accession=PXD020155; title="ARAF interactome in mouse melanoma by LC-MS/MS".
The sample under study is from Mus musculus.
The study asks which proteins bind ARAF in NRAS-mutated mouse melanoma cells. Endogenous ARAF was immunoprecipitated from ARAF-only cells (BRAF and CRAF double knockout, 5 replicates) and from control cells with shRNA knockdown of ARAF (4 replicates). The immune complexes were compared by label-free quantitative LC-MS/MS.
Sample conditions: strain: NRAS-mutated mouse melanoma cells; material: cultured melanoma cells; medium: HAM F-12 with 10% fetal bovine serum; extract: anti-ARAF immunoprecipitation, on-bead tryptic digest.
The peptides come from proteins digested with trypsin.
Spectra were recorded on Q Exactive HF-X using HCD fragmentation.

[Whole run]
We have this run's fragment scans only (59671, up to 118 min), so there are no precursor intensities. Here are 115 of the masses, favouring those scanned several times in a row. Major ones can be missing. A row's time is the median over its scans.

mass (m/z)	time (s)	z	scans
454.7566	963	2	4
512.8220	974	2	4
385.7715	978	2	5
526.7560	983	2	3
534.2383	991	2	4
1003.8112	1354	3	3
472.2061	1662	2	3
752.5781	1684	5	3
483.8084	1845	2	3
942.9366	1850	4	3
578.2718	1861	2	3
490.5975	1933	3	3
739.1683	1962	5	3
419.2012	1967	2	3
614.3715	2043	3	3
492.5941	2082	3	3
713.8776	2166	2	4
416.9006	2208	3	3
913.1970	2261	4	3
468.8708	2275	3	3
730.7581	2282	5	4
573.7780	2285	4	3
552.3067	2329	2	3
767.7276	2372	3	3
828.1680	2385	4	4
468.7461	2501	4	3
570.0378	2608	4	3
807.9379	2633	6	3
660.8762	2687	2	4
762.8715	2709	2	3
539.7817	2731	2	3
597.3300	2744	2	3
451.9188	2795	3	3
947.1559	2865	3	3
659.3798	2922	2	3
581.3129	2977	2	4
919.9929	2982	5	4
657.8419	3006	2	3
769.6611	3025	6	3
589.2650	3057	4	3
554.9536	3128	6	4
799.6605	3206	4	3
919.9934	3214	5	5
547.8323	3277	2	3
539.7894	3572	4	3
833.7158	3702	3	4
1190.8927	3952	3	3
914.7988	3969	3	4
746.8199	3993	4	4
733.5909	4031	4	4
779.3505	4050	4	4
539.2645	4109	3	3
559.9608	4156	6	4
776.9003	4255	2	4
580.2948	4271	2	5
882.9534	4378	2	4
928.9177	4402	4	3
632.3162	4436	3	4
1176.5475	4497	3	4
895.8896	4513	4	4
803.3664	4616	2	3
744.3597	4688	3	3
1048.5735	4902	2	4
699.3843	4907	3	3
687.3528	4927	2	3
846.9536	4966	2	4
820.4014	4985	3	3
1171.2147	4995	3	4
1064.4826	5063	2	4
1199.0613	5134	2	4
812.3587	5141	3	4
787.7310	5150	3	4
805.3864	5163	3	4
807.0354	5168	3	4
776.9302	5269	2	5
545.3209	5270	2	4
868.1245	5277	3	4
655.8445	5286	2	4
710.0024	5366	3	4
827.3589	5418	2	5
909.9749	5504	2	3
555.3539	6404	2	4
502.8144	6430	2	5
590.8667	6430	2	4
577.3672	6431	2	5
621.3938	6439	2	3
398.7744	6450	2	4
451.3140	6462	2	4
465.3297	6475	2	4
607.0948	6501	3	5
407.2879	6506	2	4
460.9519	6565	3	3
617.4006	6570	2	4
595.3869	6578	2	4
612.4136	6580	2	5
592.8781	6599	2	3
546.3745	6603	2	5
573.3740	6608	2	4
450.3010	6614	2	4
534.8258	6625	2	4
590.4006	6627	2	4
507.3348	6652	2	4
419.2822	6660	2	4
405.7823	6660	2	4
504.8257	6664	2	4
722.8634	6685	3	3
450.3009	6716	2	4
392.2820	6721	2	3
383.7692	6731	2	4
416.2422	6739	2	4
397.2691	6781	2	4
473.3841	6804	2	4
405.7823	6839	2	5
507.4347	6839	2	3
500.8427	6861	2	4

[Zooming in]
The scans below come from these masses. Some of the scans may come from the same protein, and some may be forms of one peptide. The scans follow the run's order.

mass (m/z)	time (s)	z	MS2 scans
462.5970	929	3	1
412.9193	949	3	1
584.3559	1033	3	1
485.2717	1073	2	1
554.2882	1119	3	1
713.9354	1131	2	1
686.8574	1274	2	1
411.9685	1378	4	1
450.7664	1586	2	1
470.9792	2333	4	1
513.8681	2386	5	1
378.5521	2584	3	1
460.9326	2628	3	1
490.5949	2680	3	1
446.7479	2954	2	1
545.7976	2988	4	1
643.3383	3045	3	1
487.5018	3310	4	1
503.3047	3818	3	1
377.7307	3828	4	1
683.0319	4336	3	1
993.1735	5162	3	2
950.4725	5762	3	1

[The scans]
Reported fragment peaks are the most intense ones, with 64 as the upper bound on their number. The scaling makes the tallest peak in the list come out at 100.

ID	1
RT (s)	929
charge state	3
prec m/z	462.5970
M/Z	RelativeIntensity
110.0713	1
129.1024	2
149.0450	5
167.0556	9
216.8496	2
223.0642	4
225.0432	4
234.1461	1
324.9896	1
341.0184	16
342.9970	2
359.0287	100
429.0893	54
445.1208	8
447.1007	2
Top hit: HAGKKPLHGGQQK
Probability: 60%
Lower-ranked matches: none
From: Interleukin enhancer-binding factor 3 (Ilf3, Q9Z1X4), if the peptide is right
Assigned peaks:
110.0713 imm. H
129.1024 y1-H2O

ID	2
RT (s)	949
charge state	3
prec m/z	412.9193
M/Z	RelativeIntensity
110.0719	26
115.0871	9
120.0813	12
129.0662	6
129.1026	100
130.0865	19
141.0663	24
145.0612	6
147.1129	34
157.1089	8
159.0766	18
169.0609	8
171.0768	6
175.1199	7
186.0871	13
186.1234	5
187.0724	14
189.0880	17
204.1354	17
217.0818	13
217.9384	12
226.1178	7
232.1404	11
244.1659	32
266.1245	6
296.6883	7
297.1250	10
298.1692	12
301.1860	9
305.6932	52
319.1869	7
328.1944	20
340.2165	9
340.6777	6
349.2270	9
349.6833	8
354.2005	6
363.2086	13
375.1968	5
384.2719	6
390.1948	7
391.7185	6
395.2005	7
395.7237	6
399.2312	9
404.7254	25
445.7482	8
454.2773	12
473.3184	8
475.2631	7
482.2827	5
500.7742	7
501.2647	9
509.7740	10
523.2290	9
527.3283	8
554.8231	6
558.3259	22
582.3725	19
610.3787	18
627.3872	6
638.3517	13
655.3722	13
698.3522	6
Top hit: RPVTKPPAKDK
Probability: 90%
Lower-ranked matches: none
From: HECT domain E3 ubiquitin protein ligase 4 (Hectd4, E9Q2E4)
Assigned peaks:
129.1026 y1-H2O
130.0865 y1-NH3
147.1129 y1
319.1869 y6-H2O++
328.1944 y6++
340.2165 b6++
454.2773 b4
558.3259 y5
582.3725 b5
638.3517 y6-NH3
655.3722 y6

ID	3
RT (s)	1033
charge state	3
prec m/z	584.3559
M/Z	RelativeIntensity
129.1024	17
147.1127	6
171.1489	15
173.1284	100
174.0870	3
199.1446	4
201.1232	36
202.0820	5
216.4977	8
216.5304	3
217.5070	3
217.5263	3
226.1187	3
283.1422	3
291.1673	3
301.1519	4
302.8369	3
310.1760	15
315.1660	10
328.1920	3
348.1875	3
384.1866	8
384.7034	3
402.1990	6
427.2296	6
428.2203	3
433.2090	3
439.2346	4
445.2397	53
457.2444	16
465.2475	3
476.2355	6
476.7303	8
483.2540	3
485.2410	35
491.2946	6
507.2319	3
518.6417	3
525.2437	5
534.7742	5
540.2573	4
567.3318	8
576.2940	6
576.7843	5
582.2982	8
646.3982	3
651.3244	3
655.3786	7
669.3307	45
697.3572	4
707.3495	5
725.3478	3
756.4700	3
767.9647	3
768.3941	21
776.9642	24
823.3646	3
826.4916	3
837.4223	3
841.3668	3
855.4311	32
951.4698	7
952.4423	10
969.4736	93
Against scan 2, this peptide measures about 514.31 Da heavier. Shared peaks include scan 2's y1, y6 and y6++.
Top hit: VVSTKRPVTKPPAKDK
Probability: 90%
Lower-ranked matches: none
From: HECT domain E3 ubiquitin protein ligase 4 (Hectd4, E9Q2E4)
Assigned peaks:
129.1024 y1-H2O
147.1127 y1
171.1489 a2
199.1446 b2
328.1920 y6++
655.3786 y6
767.9647 y14-H2O++
776.9642 y14++
826.4916 y15++
Likely co-fragmented peptide: TVNSVSHPGSGK/2 at m/z 585.30, with b2 201.1232, y3 291.1673, b3 315.1660, y4 348.1875, b4 402.1990, y5 445.2397, y6 582.2982, y7 669.3307, y9 855.4311, y10 969.4736

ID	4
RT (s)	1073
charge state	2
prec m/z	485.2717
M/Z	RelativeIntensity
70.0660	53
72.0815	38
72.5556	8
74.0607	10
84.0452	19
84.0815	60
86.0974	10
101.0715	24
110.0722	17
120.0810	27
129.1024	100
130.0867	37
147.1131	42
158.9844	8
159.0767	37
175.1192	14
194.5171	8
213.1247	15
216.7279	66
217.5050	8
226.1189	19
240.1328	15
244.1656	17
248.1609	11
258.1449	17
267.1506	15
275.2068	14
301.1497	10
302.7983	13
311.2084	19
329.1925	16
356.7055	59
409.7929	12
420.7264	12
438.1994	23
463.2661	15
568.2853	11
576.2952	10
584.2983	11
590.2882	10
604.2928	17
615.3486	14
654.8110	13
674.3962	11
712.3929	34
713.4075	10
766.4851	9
Top hit: SAVPPGADKK
Probability: 75%
Lower-ranked matches: none
From: Small ribosomal subunit protein eS10 (Rps10, P63325), if the peptide is right
Assigned peaks:
70.0660 imm. P
72.0815 imm. V
84.0815 imm. K-NH3
129.1024 y1-H2O
130.0867 y1-NH3
147.1131 y1
159.0767 b2
226.1189 PGA internal
240.1328 b3-H2O
258.1449 b3
275.2068 y2
356.7055 y7++
438.1994 PPGAD internal
615.3486 y6
712.3929 y7

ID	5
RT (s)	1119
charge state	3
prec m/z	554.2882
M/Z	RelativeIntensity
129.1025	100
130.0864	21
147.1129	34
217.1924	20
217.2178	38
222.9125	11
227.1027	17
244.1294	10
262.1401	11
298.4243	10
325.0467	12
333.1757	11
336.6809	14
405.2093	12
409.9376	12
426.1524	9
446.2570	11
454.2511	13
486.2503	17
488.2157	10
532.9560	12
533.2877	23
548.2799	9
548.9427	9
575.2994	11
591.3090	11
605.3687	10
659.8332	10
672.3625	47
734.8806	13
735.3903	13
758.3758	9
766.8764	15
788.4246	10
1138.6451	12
Top hit: KDVHM(ox)PKHPELADK
Probability: 99%
Lower-ranked matches: none
From: Small ribosomal subunit protein eS10 (Rps10, P63325)
Assigned peaks:
129.1025 y1-H2O
130.0864 y1-NH3
147.1129 y1
227.1027 b2-NH3
244.1294 b2
262.1401 y2
333.1757 y3
336.6809 y6++
405.2093 y7++
446.2570 y4
486.2503 b8-H2O++
532.9560 parent-CH4SO+++
548.2799 parent-H2O+++
575.2994 y5
591.3090 y10++
659.8332 y11++
672.3625 y6
734.8806 y13-CH4SO++
758.3758 y13-NH3++
766.8764 y13++

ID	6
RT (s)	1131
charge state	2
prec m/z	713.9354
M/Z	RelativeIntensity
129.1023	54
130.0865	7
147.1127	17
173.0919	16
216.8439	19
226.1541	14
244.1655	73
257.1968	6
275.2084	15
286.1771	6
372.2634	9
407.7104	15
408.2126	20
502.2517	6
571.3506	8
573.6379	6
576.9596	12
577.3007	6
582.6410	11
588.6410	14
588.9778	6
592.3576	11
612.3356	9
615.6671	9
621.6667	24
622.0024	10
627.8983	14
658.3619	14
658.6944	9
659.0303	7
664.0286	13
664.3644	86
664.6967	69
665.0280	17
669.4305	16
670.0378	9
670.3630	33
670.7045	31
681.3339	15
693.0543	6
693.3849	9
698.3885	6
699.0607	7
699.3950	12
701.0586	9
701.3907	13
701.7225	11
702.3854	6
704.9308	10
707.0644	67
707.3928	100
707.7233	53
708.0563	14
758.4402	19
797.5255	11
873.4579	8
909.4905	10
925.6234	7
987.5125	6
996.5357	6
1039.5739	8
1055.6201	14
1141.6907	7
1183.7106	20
Top hit: TALSEKKPTVKPK
Probability: 99%
Lower-ranked matches: none
From: HECT domain E3 ubiquitin protein ligase 4 (Hectd4, E9Q2E4)
Assigned peaks:
129.1023 y1-H2O
130.0865 y1-NH3
147.1127 y1
173.0919 b2
226.1541 y2-H2O
244.1655 y2
286.1771 b3
372.2634 y3
502.2517 b5
571.3506 y10++
592.3576 b11++
612.3356 b6-H2O
627.8983 y11++
669.4305 y6
704.9308 parent-H2O++
758.4402 b7
797.5255 y7
925.6234 y8
1055.6201 b10
1141.6907 y10
1183.7106 b11

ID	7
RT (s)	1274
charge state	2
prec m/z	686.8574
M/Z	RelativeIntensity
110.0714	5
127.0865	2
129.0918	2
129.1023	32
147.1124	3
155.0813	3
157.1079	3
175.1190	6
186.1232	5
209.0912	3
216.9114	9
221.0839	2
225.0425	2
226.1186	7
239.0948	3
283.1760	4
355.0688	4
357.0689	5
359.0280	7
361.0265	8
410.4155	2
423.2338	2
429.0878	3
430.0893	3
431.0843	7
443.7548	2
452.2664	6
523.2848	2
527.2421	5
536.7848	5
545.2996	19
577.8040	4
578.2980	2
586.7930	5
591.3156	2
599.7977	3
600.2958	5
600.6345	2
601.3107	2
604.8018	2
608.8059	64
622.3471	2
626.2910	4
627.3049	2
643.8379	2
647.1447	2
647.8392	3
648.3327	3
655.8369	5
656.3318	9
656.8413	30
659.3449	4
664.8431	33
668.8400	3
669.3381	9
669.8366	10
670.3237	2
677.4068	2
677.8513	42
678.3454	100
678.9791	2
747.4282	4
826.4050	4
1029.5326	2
Top hit: GPEGERPARFTR
Probability: 98%
Lower-ranked matches: none
From: Small ribosomal subunit protein eS10 (Rps10, P63325)
Assigned peaks:
127.0865 a2
155.0813 b2
157.1079 y1-H2O
175.1190 y1
423.2338 y3
443.7548 y7-NH3++
452.2664 y7++
536.7848 y9-NH3++
545.2996 y9++
599.7977 b11++
600.2958 b11++ M+1
601.3107 y10-NH3++
626.2910 b6
677.8513 parent-H2O++
678.3454 parent-NH3++
747.4282 y6

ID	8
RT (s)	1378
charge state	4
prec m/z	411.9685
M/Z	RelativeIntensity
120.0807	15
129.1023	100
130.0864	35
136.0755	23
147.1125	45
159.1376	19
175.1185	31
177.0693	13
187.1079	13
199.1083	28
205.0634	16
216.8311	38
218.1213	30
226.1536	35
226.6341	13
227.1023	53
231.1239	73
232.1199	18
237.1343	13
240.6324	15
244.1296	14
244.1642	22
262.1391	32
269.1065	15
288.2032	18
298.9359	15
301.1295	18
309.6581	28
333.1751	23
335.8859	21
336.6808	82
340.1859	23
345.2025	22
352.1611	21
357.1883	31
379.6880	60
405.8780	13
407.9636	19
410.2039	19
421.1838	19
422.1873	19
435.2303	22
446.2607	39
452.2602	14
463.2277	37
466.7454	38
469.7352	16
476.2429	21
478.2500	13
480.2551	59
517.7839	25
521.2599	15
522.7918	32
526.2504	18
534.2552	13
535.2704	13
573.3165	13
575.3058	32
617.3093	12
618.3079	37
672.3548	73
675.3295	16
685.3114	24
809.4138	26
Compared with scan 5, this peptide measures about 16.00 Da lighter. Recurring here: scan 5's b2, y1, y2, y3, y4, y5, y6 and y6++.
Top hit: KDVHMPKHPELADK
Probability: 99%
Lower-ranked matches: none
From: Small ribosomal subunit protein eS10 (Rps10, P63325)
Assigned peaks:
129.1023 y1-H2O
130.0864 y1-NH3
147.1125 y1
227.1023 b2-NH3
232.1199 b4-NH3++
240.6324 b4++
244.1296 b2
262.1391 y2
333.1751 y3
336.6808 y6++
340.1859 PEL internal
352.1611 DVH internal
446.2607 y4
452.2602 a4
463.2277 b4-NH3
478.2500 b8-H2O++
480.2551 b4
517.7839 y9++
526.2504 PELAD internal
575.3058 y5
672.3548 y6
809.4138 y7

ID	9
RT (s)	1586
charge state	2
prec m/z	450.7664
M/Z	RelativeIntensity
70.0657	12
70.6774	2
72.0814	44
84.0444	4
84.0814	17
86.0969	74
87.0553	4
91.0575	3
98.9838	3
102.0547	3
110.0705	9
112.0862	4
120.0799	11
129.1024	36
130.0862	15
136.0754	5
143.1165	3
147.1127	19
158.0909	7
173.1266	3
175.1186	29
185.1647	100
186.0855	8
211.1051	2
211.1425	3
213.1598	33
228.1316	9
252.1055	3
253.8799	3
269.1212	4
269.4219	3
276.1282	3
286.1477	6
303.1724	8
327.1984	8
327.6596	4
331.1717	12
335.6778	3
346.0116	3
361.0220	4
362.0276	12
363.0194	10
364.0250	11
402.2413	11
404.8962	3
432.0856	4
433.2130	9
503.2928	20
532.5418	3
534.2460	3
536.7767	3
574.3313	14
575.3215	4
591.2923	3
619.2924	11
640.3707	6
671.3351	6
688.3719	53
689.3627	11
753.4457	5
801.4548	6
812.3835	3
Top hit: VLNATVQR
Probability: 99%
Lower-ranked matches: none
From: HECT domain E3 ubiquitin protein ligase 4 (Hectd4, E9Q2E4)
Assigned peaks:
72.0814 imm. V
84.0444 imm. Q-NH3
86.0969 imm. L/I
87.0553 imm. N
112.0862 imm. R-NH3
158.0909 y1-NH3
175.1186 y1
185.1647 a2
186.0855 NA internal
213.1598 b2
228.1316 LN internal
286.1477 y2-NH3
303.1724 y2
327.1984 b3
402.2413 y3
503.2928 y4
574.3313 y5
671.3351 y6-NH3
688.3719 y6
801.4548 y7

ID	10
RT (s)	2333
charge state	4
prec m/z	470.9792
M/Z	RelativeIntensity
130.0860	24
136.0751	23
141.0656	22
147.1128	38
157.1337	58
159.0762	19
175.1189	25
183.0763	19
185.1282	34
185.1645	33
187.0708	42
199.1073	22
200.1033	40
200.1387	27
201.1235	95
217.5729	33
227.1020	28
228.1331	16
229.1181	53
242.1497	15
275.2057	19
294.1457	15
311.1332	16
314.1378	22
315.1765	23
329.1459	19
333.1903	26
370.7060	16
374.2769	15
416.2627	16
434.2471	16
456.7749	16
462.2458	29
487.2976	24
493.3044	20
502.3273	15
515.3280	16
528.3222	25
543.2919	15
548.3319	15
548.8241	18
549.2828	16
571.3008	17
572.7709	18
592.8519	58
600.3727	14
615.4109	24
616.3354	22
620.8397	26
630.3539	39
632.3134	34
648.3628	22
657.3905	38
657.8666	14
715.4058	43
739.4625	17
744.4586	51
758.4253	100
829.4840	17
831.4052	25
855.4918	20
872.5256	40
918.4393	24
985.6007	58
Top hit: RTGFSTSPESPYTHWK
Probability: 99%
Lower-ranked matches: none
From: Protein arginine N-methyltransferase 1 (Prmt1, Q9JIF0)
Assigned peaks:
130.0860 y1-NH3
136.0751 imm. Y
147.1128 y1
315.1765 b3
333.1903 y2
434.2471 a4
462.2458 b4
549.2828 b5
571.3008 y4
572.7709 y9++
632.3134 b6-H2O
831.4052 y6
918.4393 y7

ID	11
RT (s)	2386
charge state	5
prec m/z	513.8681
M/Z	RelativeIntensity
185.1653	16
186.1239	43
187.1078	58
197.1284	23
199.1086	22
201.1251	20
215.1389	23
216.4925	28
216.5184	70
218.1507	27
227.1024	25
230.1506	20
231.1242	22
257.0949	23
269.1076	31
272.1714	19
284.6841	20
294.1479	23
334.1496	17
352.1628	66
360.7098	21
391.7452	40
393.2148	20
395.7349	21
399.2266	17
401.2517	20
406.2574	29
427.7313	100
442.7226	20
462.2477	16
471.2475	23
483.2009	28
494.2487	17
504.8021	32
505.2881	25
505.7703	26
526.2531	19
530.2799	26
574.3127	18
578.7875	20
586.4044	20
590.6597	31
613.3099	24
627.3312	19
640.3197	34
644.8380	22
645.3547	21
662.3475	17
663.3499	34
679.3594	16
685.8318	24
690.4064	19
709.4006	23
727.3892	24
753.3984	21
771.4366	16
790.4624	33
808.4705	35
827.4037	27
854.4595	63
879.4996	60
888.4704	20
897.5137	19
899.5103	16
Top hit: DVHMPKHPELADKNVPNLHVM(ox)K
Probability: 90%
Lower-ranked matches: none
From: Small ribosomal subunit protein eS10 (Rps10, P63325)
Assigned peaks:
187.1078 a2
230.1506 y2-CH4SO
294.1479 y2
334.1496 b3-H2O
352.1628 b3
393.2148 y3
395.7349 y7-CH4SO++
399.2266 y10+++
427.7313 y7++
462.2477 PNLH internal
483.2009 b4
526.2531 PELAD internal
530.2799 y4
574.3127 y15+++
679.3594 b18+++
685.8318 b12++
790.4624 y7-CH4SO
827.4037 b7-H2O
854.4595 y7

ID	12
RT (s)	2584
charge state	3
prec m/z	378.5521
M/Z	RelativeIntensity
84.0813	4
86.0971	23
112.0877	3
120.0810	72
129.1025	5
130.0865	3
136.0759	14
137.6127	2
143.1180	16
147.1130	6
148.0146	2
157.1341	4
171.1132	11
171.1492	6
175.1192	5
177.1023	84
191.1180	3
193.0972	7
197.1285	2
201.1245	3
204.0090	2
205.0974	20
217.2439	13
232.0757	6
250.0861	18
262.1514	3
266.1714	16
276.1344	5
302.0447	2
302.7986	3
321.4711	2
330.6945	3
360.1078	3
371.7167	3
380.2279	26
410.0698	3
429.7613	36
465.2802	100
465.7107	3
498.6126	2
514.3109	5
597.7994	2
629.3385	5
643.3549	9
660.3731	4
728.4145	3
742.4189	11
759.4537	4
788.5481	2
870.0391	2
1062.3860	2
Top hit: GFAVVEIRSR
Probability: 99%
Lower-ranked matches: none
From: HECT domain E3 ubiquitin protein ligase 4 (Hectd4, E9Q2E4)
Assigned peaks:
86.0971 imm. L/I
112.0877 imm. R-NH3
120.0810 imm. F
143.1180 AV-CO internal
171.1132 AV internal
175.1192 y1
177.1023 a2
205.0974 b2
262.1514 y2
266.1714 y4++
276.1344 b3
330.6945 y5++
371.7167 y6-NH3++
380.2279 y6++
429.7613 y7++
465.2802 y8++
514.3109 y4-NH3
643.3549 y5-NH3
660.3731 y5
742.4189 y6-NH3
759.4537 y6

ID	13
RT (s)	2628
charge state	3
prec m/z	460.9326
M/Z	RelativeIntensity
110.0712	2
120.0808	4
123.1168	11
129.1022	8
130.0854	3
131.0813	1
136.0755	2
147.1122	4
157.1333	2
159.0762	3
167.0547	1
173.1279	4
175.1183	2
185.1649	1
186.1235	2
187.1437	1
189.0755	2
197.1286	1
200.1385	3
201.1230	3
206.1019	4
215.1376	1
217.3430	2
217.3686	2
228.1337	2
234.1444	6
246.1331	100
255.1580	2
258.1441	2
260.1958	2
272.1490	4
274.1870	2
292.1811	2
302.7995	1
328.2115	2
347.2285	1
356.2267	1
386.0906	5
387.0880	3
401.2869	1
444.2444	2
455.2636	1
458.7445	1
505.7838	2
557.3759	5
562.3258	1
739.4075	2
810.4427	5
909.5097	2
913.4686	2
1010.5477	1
Top hit: TGVLTVASYRVSK
Probability: 99%
Lower-ranked matches: none
From: Prolyl 4-hydroxylase subunit alpha-2 (P4ha2, Q60716)
Assigned peaks:
129.1022 y1-H2O
130.0854 y1-NH3
131.0813 a2
136.0755 imm. Y
147.1122 y1
159.0762 b2
234.1444 y2
258.1441 b3
455.2636 y8++
505.7838 y9++
562.3258 y10++
739.4075 y6
810.4427 y7
909.5097 y8

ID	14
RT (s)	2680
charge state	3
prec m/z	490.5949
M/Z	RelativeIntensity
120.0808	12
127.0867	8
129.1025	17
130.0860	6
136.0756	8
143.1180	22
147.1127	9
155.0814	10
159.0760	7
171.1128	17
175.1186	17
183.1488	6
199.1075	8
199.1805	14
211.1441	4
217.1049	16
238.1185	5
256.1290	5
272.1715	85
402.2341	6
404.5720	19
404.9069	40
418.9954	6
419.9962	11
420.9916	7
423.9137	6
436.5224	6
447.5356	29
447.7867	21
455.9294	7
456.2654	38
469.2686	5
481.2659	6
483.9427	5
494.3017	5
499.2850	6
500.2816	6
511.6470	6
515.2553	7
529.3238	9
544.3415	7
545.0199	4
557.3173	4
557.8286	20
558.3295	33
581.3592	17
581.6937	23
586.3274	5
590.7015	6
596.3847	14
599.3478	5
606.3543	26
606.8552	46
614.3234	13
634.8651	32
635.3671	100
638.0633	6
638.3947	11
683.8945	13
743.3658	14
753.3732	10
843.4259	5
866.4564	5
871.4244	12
Top hit: ADRATVEQVLDPR
Probability: 99%
Lower-ranked matches: none
From: Serine/threonine-protein kinase RIO1 (Riok1, Q922Q2)
Assigned peaks:
159.0760 a2
175.1186 y1
272.1715 y2
500.2816 y4
515.2553 b5
586.3274 a6
599.3478 y5
614.3234 b6
743.3658 b7
843.4259 a8
871.4244 b8

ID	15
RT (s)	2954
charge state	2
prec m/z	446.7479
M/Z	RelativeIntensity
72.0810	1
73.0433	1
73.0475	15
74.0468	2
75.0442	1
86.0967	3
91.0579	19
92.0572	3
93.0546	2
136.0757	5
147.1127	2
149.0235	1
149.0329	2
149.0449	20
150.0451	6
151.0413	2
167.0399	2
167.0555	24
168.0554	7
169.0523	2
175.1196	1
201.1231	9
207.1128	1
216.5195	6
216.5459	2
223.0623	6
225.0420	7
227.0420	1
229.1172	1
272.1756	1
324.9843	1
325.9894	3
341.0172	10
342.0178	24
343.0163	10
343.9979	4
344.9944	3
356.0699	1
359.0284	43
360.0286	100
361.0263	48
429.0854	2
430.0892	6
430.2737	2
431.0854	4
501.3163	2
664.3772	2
Top hit: DIYAAAIR
Probability: 90%
Lower-ranked matches: none
From: HECT domain E3 ubiquitin protein ligase 4 (Hectd4, E9Q2E4)
Assigned peaks:
86.0967 imm. L/I
136.0757 imm. Y
175.1196 y1
201.1231 a2
229.1172 b2
430.2737 y4
501.3163 y5
664.3772 y6

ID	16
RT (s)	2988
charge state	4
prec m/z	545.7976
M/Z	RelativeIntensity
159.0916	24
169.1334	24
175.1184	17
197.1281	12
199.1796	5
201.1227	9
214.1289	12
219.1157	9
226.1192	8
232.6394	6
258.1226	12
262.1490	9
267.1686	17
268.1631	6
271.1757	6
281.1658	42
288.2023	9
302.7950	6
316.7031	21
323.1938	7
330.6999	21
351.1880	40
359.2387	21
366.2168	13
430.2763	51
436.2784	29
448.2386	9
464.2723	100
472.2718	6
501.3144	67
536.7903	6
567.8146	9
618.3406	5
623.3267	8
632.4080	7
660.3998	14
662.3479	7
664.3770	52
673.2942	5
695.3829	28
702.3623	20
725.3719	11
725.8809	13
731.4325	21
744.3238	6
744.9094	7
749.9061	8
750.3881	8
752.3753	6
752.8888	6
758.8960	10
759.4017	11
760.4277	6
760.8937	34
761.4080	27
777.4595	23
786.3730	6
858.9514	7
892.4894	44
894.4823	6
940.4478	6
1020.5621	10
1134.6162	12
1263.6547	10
Relative to scan 15, the neutral mass is about 1287.68 Da heavier. The peaks in common include scan 15's y1, y4, y5 and y6.
Top hit: GRHIPVAWENKDIYAAAIR
Probability: 99%
Lower-ranked matches: none
From: HECT domain E3 ubiquitin protein ligase 4 (Hectd4, E9Q2E4)
Assigned peaks:
159.0916 imm. W
169.1334 PV-CO internal
175.1184 y1
197.1281 PV internal
214.1289 b2
232.6394 b4++
258.1226 AW internal
268.1631 PVA internal
271.1757 y2-NH3
281.1658 b5++
288.2023 y2
323.1938 a3
330.6999 b6++
351.1880 b3
359.2387 y3
366.2168 b7++
430.2763 y4
436.2784 a4
464.2723 b4
501.3144 y5
567.8146 y10++
623.3267 y11-H2O++
660.3998 b6
664.3770 y6
702.3623 b12++
725.3719 y12++
731.4325 b7
749.9061 b13-H2O++
750.3881 b13-NH3++
752.3753 y13-NH3++
758.8960 b13++
759.4017 b13++ M+1
760.4277 y7-NH3
760.8937 y13++
777.4595 y7
858.9514 y15++
892.4894 y8
1134.6162 y10
1263.6547 y11

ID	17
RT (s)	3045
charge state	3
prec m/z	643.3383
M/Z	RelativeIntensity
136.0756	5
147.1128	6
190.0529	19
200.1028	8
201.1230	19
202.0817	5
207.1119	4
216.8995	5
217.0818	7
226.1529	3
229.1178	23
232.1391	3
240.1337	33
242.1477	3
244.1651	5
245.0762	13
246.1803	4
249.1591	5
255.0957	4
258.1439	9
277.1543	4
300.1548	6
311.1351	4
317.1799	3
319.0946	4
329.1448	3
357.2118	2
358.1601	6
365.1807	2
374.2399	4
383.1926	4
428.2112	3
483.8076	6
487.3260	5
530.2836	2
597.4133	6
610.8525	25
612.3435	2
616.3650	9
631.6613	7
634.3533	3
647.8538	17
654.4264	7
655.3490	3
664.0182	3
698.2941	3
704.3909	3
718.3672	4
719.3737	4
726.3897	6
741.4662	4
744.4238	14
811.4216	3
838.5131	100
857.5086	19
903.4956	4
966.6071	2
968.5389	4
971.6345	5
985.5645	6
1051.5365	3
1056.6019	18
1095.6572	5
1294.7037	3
Top hit: DEIYIPLQDEDPKKPK
Probability: 90%
Lower-ranked matches: none
From: HECT domain E3 ubiquitin protein ligase 4 (Hectd4, E9Q2E4)
Assigned peaks:
136.0756 imm. Y
147.1128 y1
217.0818 a2
226.1529 y2-H2O
244.1651 y2
245.0762 b2
358.1601 b3
597.4133 y5
647.8538 y11++
704.3909 y12++
1294.7037 y11

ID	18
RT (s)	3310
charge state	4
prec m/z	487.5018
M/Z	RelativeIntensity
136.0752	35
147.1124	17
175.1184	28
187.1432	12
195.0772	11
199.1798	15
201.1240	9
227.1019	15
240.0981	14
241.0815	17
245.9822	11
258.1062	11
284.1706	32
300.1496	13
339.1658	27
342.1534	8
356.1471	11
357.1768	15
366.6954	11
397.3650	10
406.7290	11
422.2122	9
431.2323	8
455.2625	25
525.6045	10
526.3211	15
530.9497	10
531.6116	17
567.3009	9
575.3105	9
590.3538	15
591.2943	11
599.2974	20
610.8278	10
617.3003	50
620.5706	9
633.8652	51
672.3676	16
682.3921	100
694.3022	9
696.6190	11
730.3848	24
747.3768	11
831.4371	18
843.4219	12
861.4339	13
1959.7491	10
Top hit: QEVPEEKYLTLEGFHK
Probability: 99%
Lower-ranked matches: none
From: HECT domain E3 ubiquitin protein ligase 4 (Hectd4, E9Q2E4)
Assigned peaks:
136.0752 imm. Y
147.1124 y1
240.0981 b2-H2O
241.0815 b2-NH3
258.1062 b2
284.1706 y2
300.1496 y5-H2O++
339.1658 b3-H2O
342.1534 GFH internal
357.1768 b3
431.2323 y3
530.9497 y13+++
599.2974 y5-H2O
617.3003 y5
694.3022 b6-H2O
730.3848 y6
747.3768 y12++
831.4371 y7

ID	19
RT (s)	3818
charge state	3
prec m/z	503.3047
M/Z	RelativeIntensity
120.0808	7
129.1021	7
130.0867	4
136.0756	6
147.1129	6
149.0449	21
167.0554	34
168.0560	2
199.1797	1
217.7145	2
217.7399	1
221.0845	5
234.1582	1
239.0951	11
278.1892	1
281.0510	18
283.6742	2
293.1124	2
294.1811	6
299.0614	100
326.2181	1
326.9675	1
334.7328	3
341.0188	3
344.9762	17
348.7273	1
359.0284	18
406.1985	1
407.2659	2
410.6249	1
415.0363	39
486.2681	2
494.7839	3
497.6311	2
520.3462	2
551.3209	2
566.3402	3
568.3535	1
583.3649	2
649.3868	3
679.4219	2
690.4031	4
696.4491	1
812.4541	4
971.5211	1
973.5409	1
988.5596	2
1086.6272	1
Top hit: KNRIAIYELLFK
Probability: 99%
Lower-ranked matches: none
From: Small ribosomal subunit protein eS10 (Rps10, P63325)
Assigned peaks:
120.0808 imm. F
129.1021 y1-H2O
130.0867 y1-NH3
136.0756 imm. Y
147.1129 y1
283.6742 b5-NH3++
294.1811 y2
348.7273 b6++
407.2659 y3
486.2681 b8-NH3++
494.7839 b8++
497.6311 parent-NH3+++
520.3462 y4
551.3209 b9++
566.3402 b5-NH3
583.3649 b5
649.3868 y5
679.4219 b6-NH3
690.4031 y11++
696.4491 b6
812.4541 y6
971.5211 b8-NH3
988.5596 b8

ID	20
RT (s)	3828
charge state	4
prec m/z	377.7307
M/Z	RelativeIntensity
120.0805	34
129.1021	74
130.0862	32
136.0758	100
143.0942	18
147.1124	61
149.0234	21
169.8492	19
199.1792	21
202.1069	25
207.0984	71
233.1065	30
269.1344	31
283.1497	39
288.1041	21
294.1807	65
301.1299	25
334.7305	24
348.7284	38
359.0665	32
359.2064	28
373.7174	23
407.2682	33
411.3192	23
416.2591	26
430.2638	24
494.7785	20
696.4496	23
Same neutral mass as scan 19, at another charge and at about the same time. Shared peaks include scan 19's b6, b6++, b8++, y1, y2 and y3.
Top hit: KNRIAIYELLFK
Probability: 99%
Lower-ranked matches: none
From: Small ribosomal subunit protein eS10 (Rps10, P63325)
Assigned peaks:
120.0805 imm. F
129.1021 y1-H2O
130.0862 y1-NH3
136.0758 imm. Y
147.1124 y1
294.1807 y2
348.7284 b6++
407.2682 y3
430.2638 b7++
494.7785 b8++
696.4496 b6

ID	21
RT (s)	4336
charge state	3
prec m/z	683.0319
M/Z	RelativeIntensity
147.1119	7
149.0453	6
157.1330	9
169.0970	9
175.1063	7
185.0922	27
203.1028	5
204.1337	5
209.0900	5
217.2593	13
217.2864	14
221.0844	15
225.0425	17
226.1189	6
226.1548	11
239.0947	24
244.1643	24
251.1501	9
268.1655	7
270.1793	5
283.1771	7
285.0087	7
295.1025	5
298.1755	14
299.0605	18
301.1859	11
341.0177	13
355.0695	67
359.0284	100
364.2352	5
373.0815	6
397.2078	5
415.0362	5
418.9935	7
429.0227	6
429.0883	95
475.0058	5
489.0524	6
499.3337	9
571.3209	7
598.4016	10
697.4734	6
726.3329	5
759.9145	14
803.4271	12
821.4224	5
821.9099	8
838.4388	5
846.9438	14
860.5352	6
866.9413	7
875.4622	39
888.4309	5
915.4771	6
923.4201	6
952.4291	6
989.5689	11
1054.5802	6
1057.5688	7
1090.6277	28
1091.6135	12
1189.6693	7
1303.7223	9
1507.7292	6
Top hit: (ac)-AALGSSSQNVTEYVVRVPK
Probability: 99%
Lower-ranked matches: none
From: General transcription factor IIF subunit 1 (Gtf2f1, Q3THK3)
Assigned peaks:
147.1119 y1
185.0922 b2
226.1548 y2-H2O
244.1643 y2
270.1793 a3
298.1755 b3
499.3337 y4
598.4016 y5
697.4734 y6
726.3329 b8-H2O
759.9145 y13++
803.4271 y14++
838.4388 y15-NH3++
846.9438 y15++
860.5352 y7
866.9413 y16-NH3++
875.4622 y16++
989.5689 y8
1090.6277 y9
1303.7223 y11

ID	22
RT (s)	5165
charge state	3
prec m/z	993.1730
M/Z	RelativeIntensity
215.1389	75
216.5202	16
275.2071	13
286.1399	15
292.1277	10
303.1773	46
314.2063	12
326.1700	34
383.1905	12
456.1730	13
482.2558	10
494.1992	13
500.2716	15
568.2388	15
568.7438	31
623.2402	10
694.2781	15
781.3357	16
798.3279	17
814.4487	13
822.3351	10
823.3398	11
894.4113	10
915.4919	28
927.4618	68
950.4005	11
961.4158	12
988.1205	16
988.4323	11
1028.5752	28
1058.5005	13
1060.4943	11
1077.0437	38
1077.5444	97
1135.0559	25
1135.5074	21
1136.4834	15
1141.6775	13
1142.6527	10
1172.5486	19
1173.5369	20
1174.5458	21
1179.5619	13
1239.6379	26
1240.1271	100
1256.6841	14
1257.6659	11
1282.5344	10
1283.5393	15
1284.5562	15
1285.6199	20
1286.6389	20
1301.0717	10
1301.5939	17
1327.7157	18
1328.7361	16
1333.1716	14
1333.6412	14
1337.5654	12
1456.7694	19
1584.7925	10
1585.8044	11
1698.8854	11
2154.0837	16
Top hit: TLVGEPLDPDQDLQEADILTYNYVKK
Probability: 90%
Lower-ranked matches: none
From: HECT domain E3 ubiquitin protein ligase 4 (Hectd4, E9Q2E4)
Assigned peaks:
215.1389 b2
275.2071 y2
286.1399 VGE internal
314.2063 b3
326.1700 PLD internal
383.1905 VGEP internal
456.1730 DPDQ internal
482.2558 b5-H2O
500.2716 b5
814.4487 y6
915.4919 y7
1028.5752 y8
1077.0437 y18++
1141.6775 y9
1239.6379 y21++
1256.6841 y10
1327.7157 y11
1456.7694 y12

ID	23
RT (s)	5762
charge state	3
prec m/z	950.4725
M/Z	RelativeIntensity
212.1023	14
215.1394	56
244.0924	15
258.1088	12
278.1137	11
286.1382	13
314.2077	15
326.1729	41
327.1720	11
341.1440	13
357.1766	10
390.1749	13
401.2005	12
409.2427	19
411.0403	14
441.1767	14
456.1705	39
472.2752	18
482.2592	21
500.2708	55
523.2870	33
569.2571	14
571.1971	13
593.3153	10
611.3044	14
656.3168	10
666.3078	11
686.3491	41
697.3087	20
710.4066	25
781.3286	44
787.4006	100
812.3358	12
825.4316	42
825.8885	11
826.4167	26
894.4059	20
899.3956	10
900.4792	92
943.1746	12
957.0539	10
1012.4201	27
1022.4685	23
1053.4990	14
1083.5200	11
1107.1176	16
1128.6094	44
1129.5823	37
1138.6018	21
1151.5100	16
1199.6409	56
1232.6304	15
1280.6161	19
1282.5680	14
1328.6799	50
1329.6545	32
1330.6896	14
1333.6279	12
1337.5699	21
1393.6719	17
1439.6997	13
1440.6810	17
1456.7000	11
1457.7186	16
Compared with scan 22, the neutral mass is about 128.10 Da lighter. The peaks in common include scan 22's b2, b3 and b5. Moved by the same mass: scan 22's y6 to 686.3491 (y5 here), y7 to 787.4006 (y6 here), y8 to 900.4792 (y7 here), y11 to 1199.6409 (y10 here), y12 to 1328.6799 (y11 here).
Top hit: TLVGEPLDPDQDLQEADILTYNYVK
Probability: 99%
Lower-ranked matches: none
From: HECT domain E3 ubiquitin protein ligase 4 (Hectd4, E9Q2E4)
Assigned peaks:
215.1394 b2
244.0924 DQ internal
258.1088 QE internal
278.1137 YN internal
286.1382 VGE internal
314.2077 b3
326.1729 PLD internal
341.1440 PDQ internal
357.1766 QDL internal
409.2427 y3
441.1767 YNY internal
456.1705 DPDQ internal
472.2752 a5
482.2592 b5-H2O
500.2708 b5
523.2870 y4
569.2571 PDQDL internal
656.3168 y11-NH3++
666.3078 PLDPDQ internal
686.3491 y5
710.4066 b7
787.4006 y6
825.4316 b8
900.4792 y7
1128.6094 y9
1199.6409 y10
1280.6161 b12
1328.6799 y11
1393.6719 b13
1439.6997 y12-NH3

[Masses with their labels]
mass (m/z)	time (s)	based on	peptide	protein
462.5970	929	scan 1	HAGKKPLHGGQQK (uncertain)	Ilf3, if the peptide is right
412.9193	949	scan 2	RPVTKPPAKDK	Hectd4
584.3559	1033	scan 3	VVSTKRPVTKPPAKDK	Hectd4
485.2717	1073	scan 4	SAVPPGADKK (uncertain)	Rps10, if the peptide is right
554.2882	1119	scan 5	KDVHM(ox)PKHPELADK	Rps10
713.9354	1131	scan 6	TALSEKKPTVKPK	Hectd4
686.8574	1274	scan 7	GPEGERPARFTR	Rps10
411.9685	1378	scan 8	KDVHMPKHPELADK	Rps10
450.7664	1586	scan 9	VLNATVQR	Hectd4
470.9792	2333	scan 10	RTGFSTSPESPYTHWK	Prmt1
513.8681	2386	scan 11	DVHMPKHPELADKNVPNLHVM(ox)K	Rps10
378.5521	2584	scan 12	GFAVVEIRSR	Hectd4
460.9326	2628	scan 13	TGVLTVASYRVSK	P4ha2
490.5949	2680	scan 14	ADRATVEQVLDPR	Riok1
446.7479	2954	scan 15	DIYAAAIR	Hectd4
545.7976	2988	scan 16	GRHIPVAWENKDIYAAAIR	Hectd4
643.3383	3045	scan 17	DEIYIPLQDEDPKKPK	Hectd4
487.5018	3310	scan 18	QEVPEEKYLTLEGFHK	Hectd4
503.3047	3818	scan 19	KNRIAIYELLFK	Rps10
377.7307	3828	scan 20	KNRIAIYELLFK	Rps10
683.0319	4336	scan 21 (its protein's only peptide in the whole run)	(ac)-AALGSSSQNVTEYVVRVPK	Gtf2f1 (rests on one peptide)
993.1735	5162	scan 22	TLVGEPLDPDQDLQEADILTYNYVKK	Hectd4
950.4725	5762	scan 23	TLVGEPLDPDQDLQEADILTYNYVK	Hectd4

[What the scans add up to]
- Scans 2, 3, 6, 9, 12, 15, 16, 17, 18, 22 and 23: 11 peptides of HECT domain E3 ubiquitin protein ligase 4 (Hectd4, E9Q2E4). These scans cover residues 3431-3446, 3589-3598, 3767-3782, 3791-3803, 3823-3838, 3993-4000, 4151-4176 and 4228-4246 of its 4418 residues.
- Scans 5, 7, 8, 11, 19 and 20: 4 peptides of Small ribosomal subunit protein eS10 (Rps10, P63325). These scans cover residues 6-17, 25-47 and 108-119 of its 165 residues. Scan 4 may belong here too.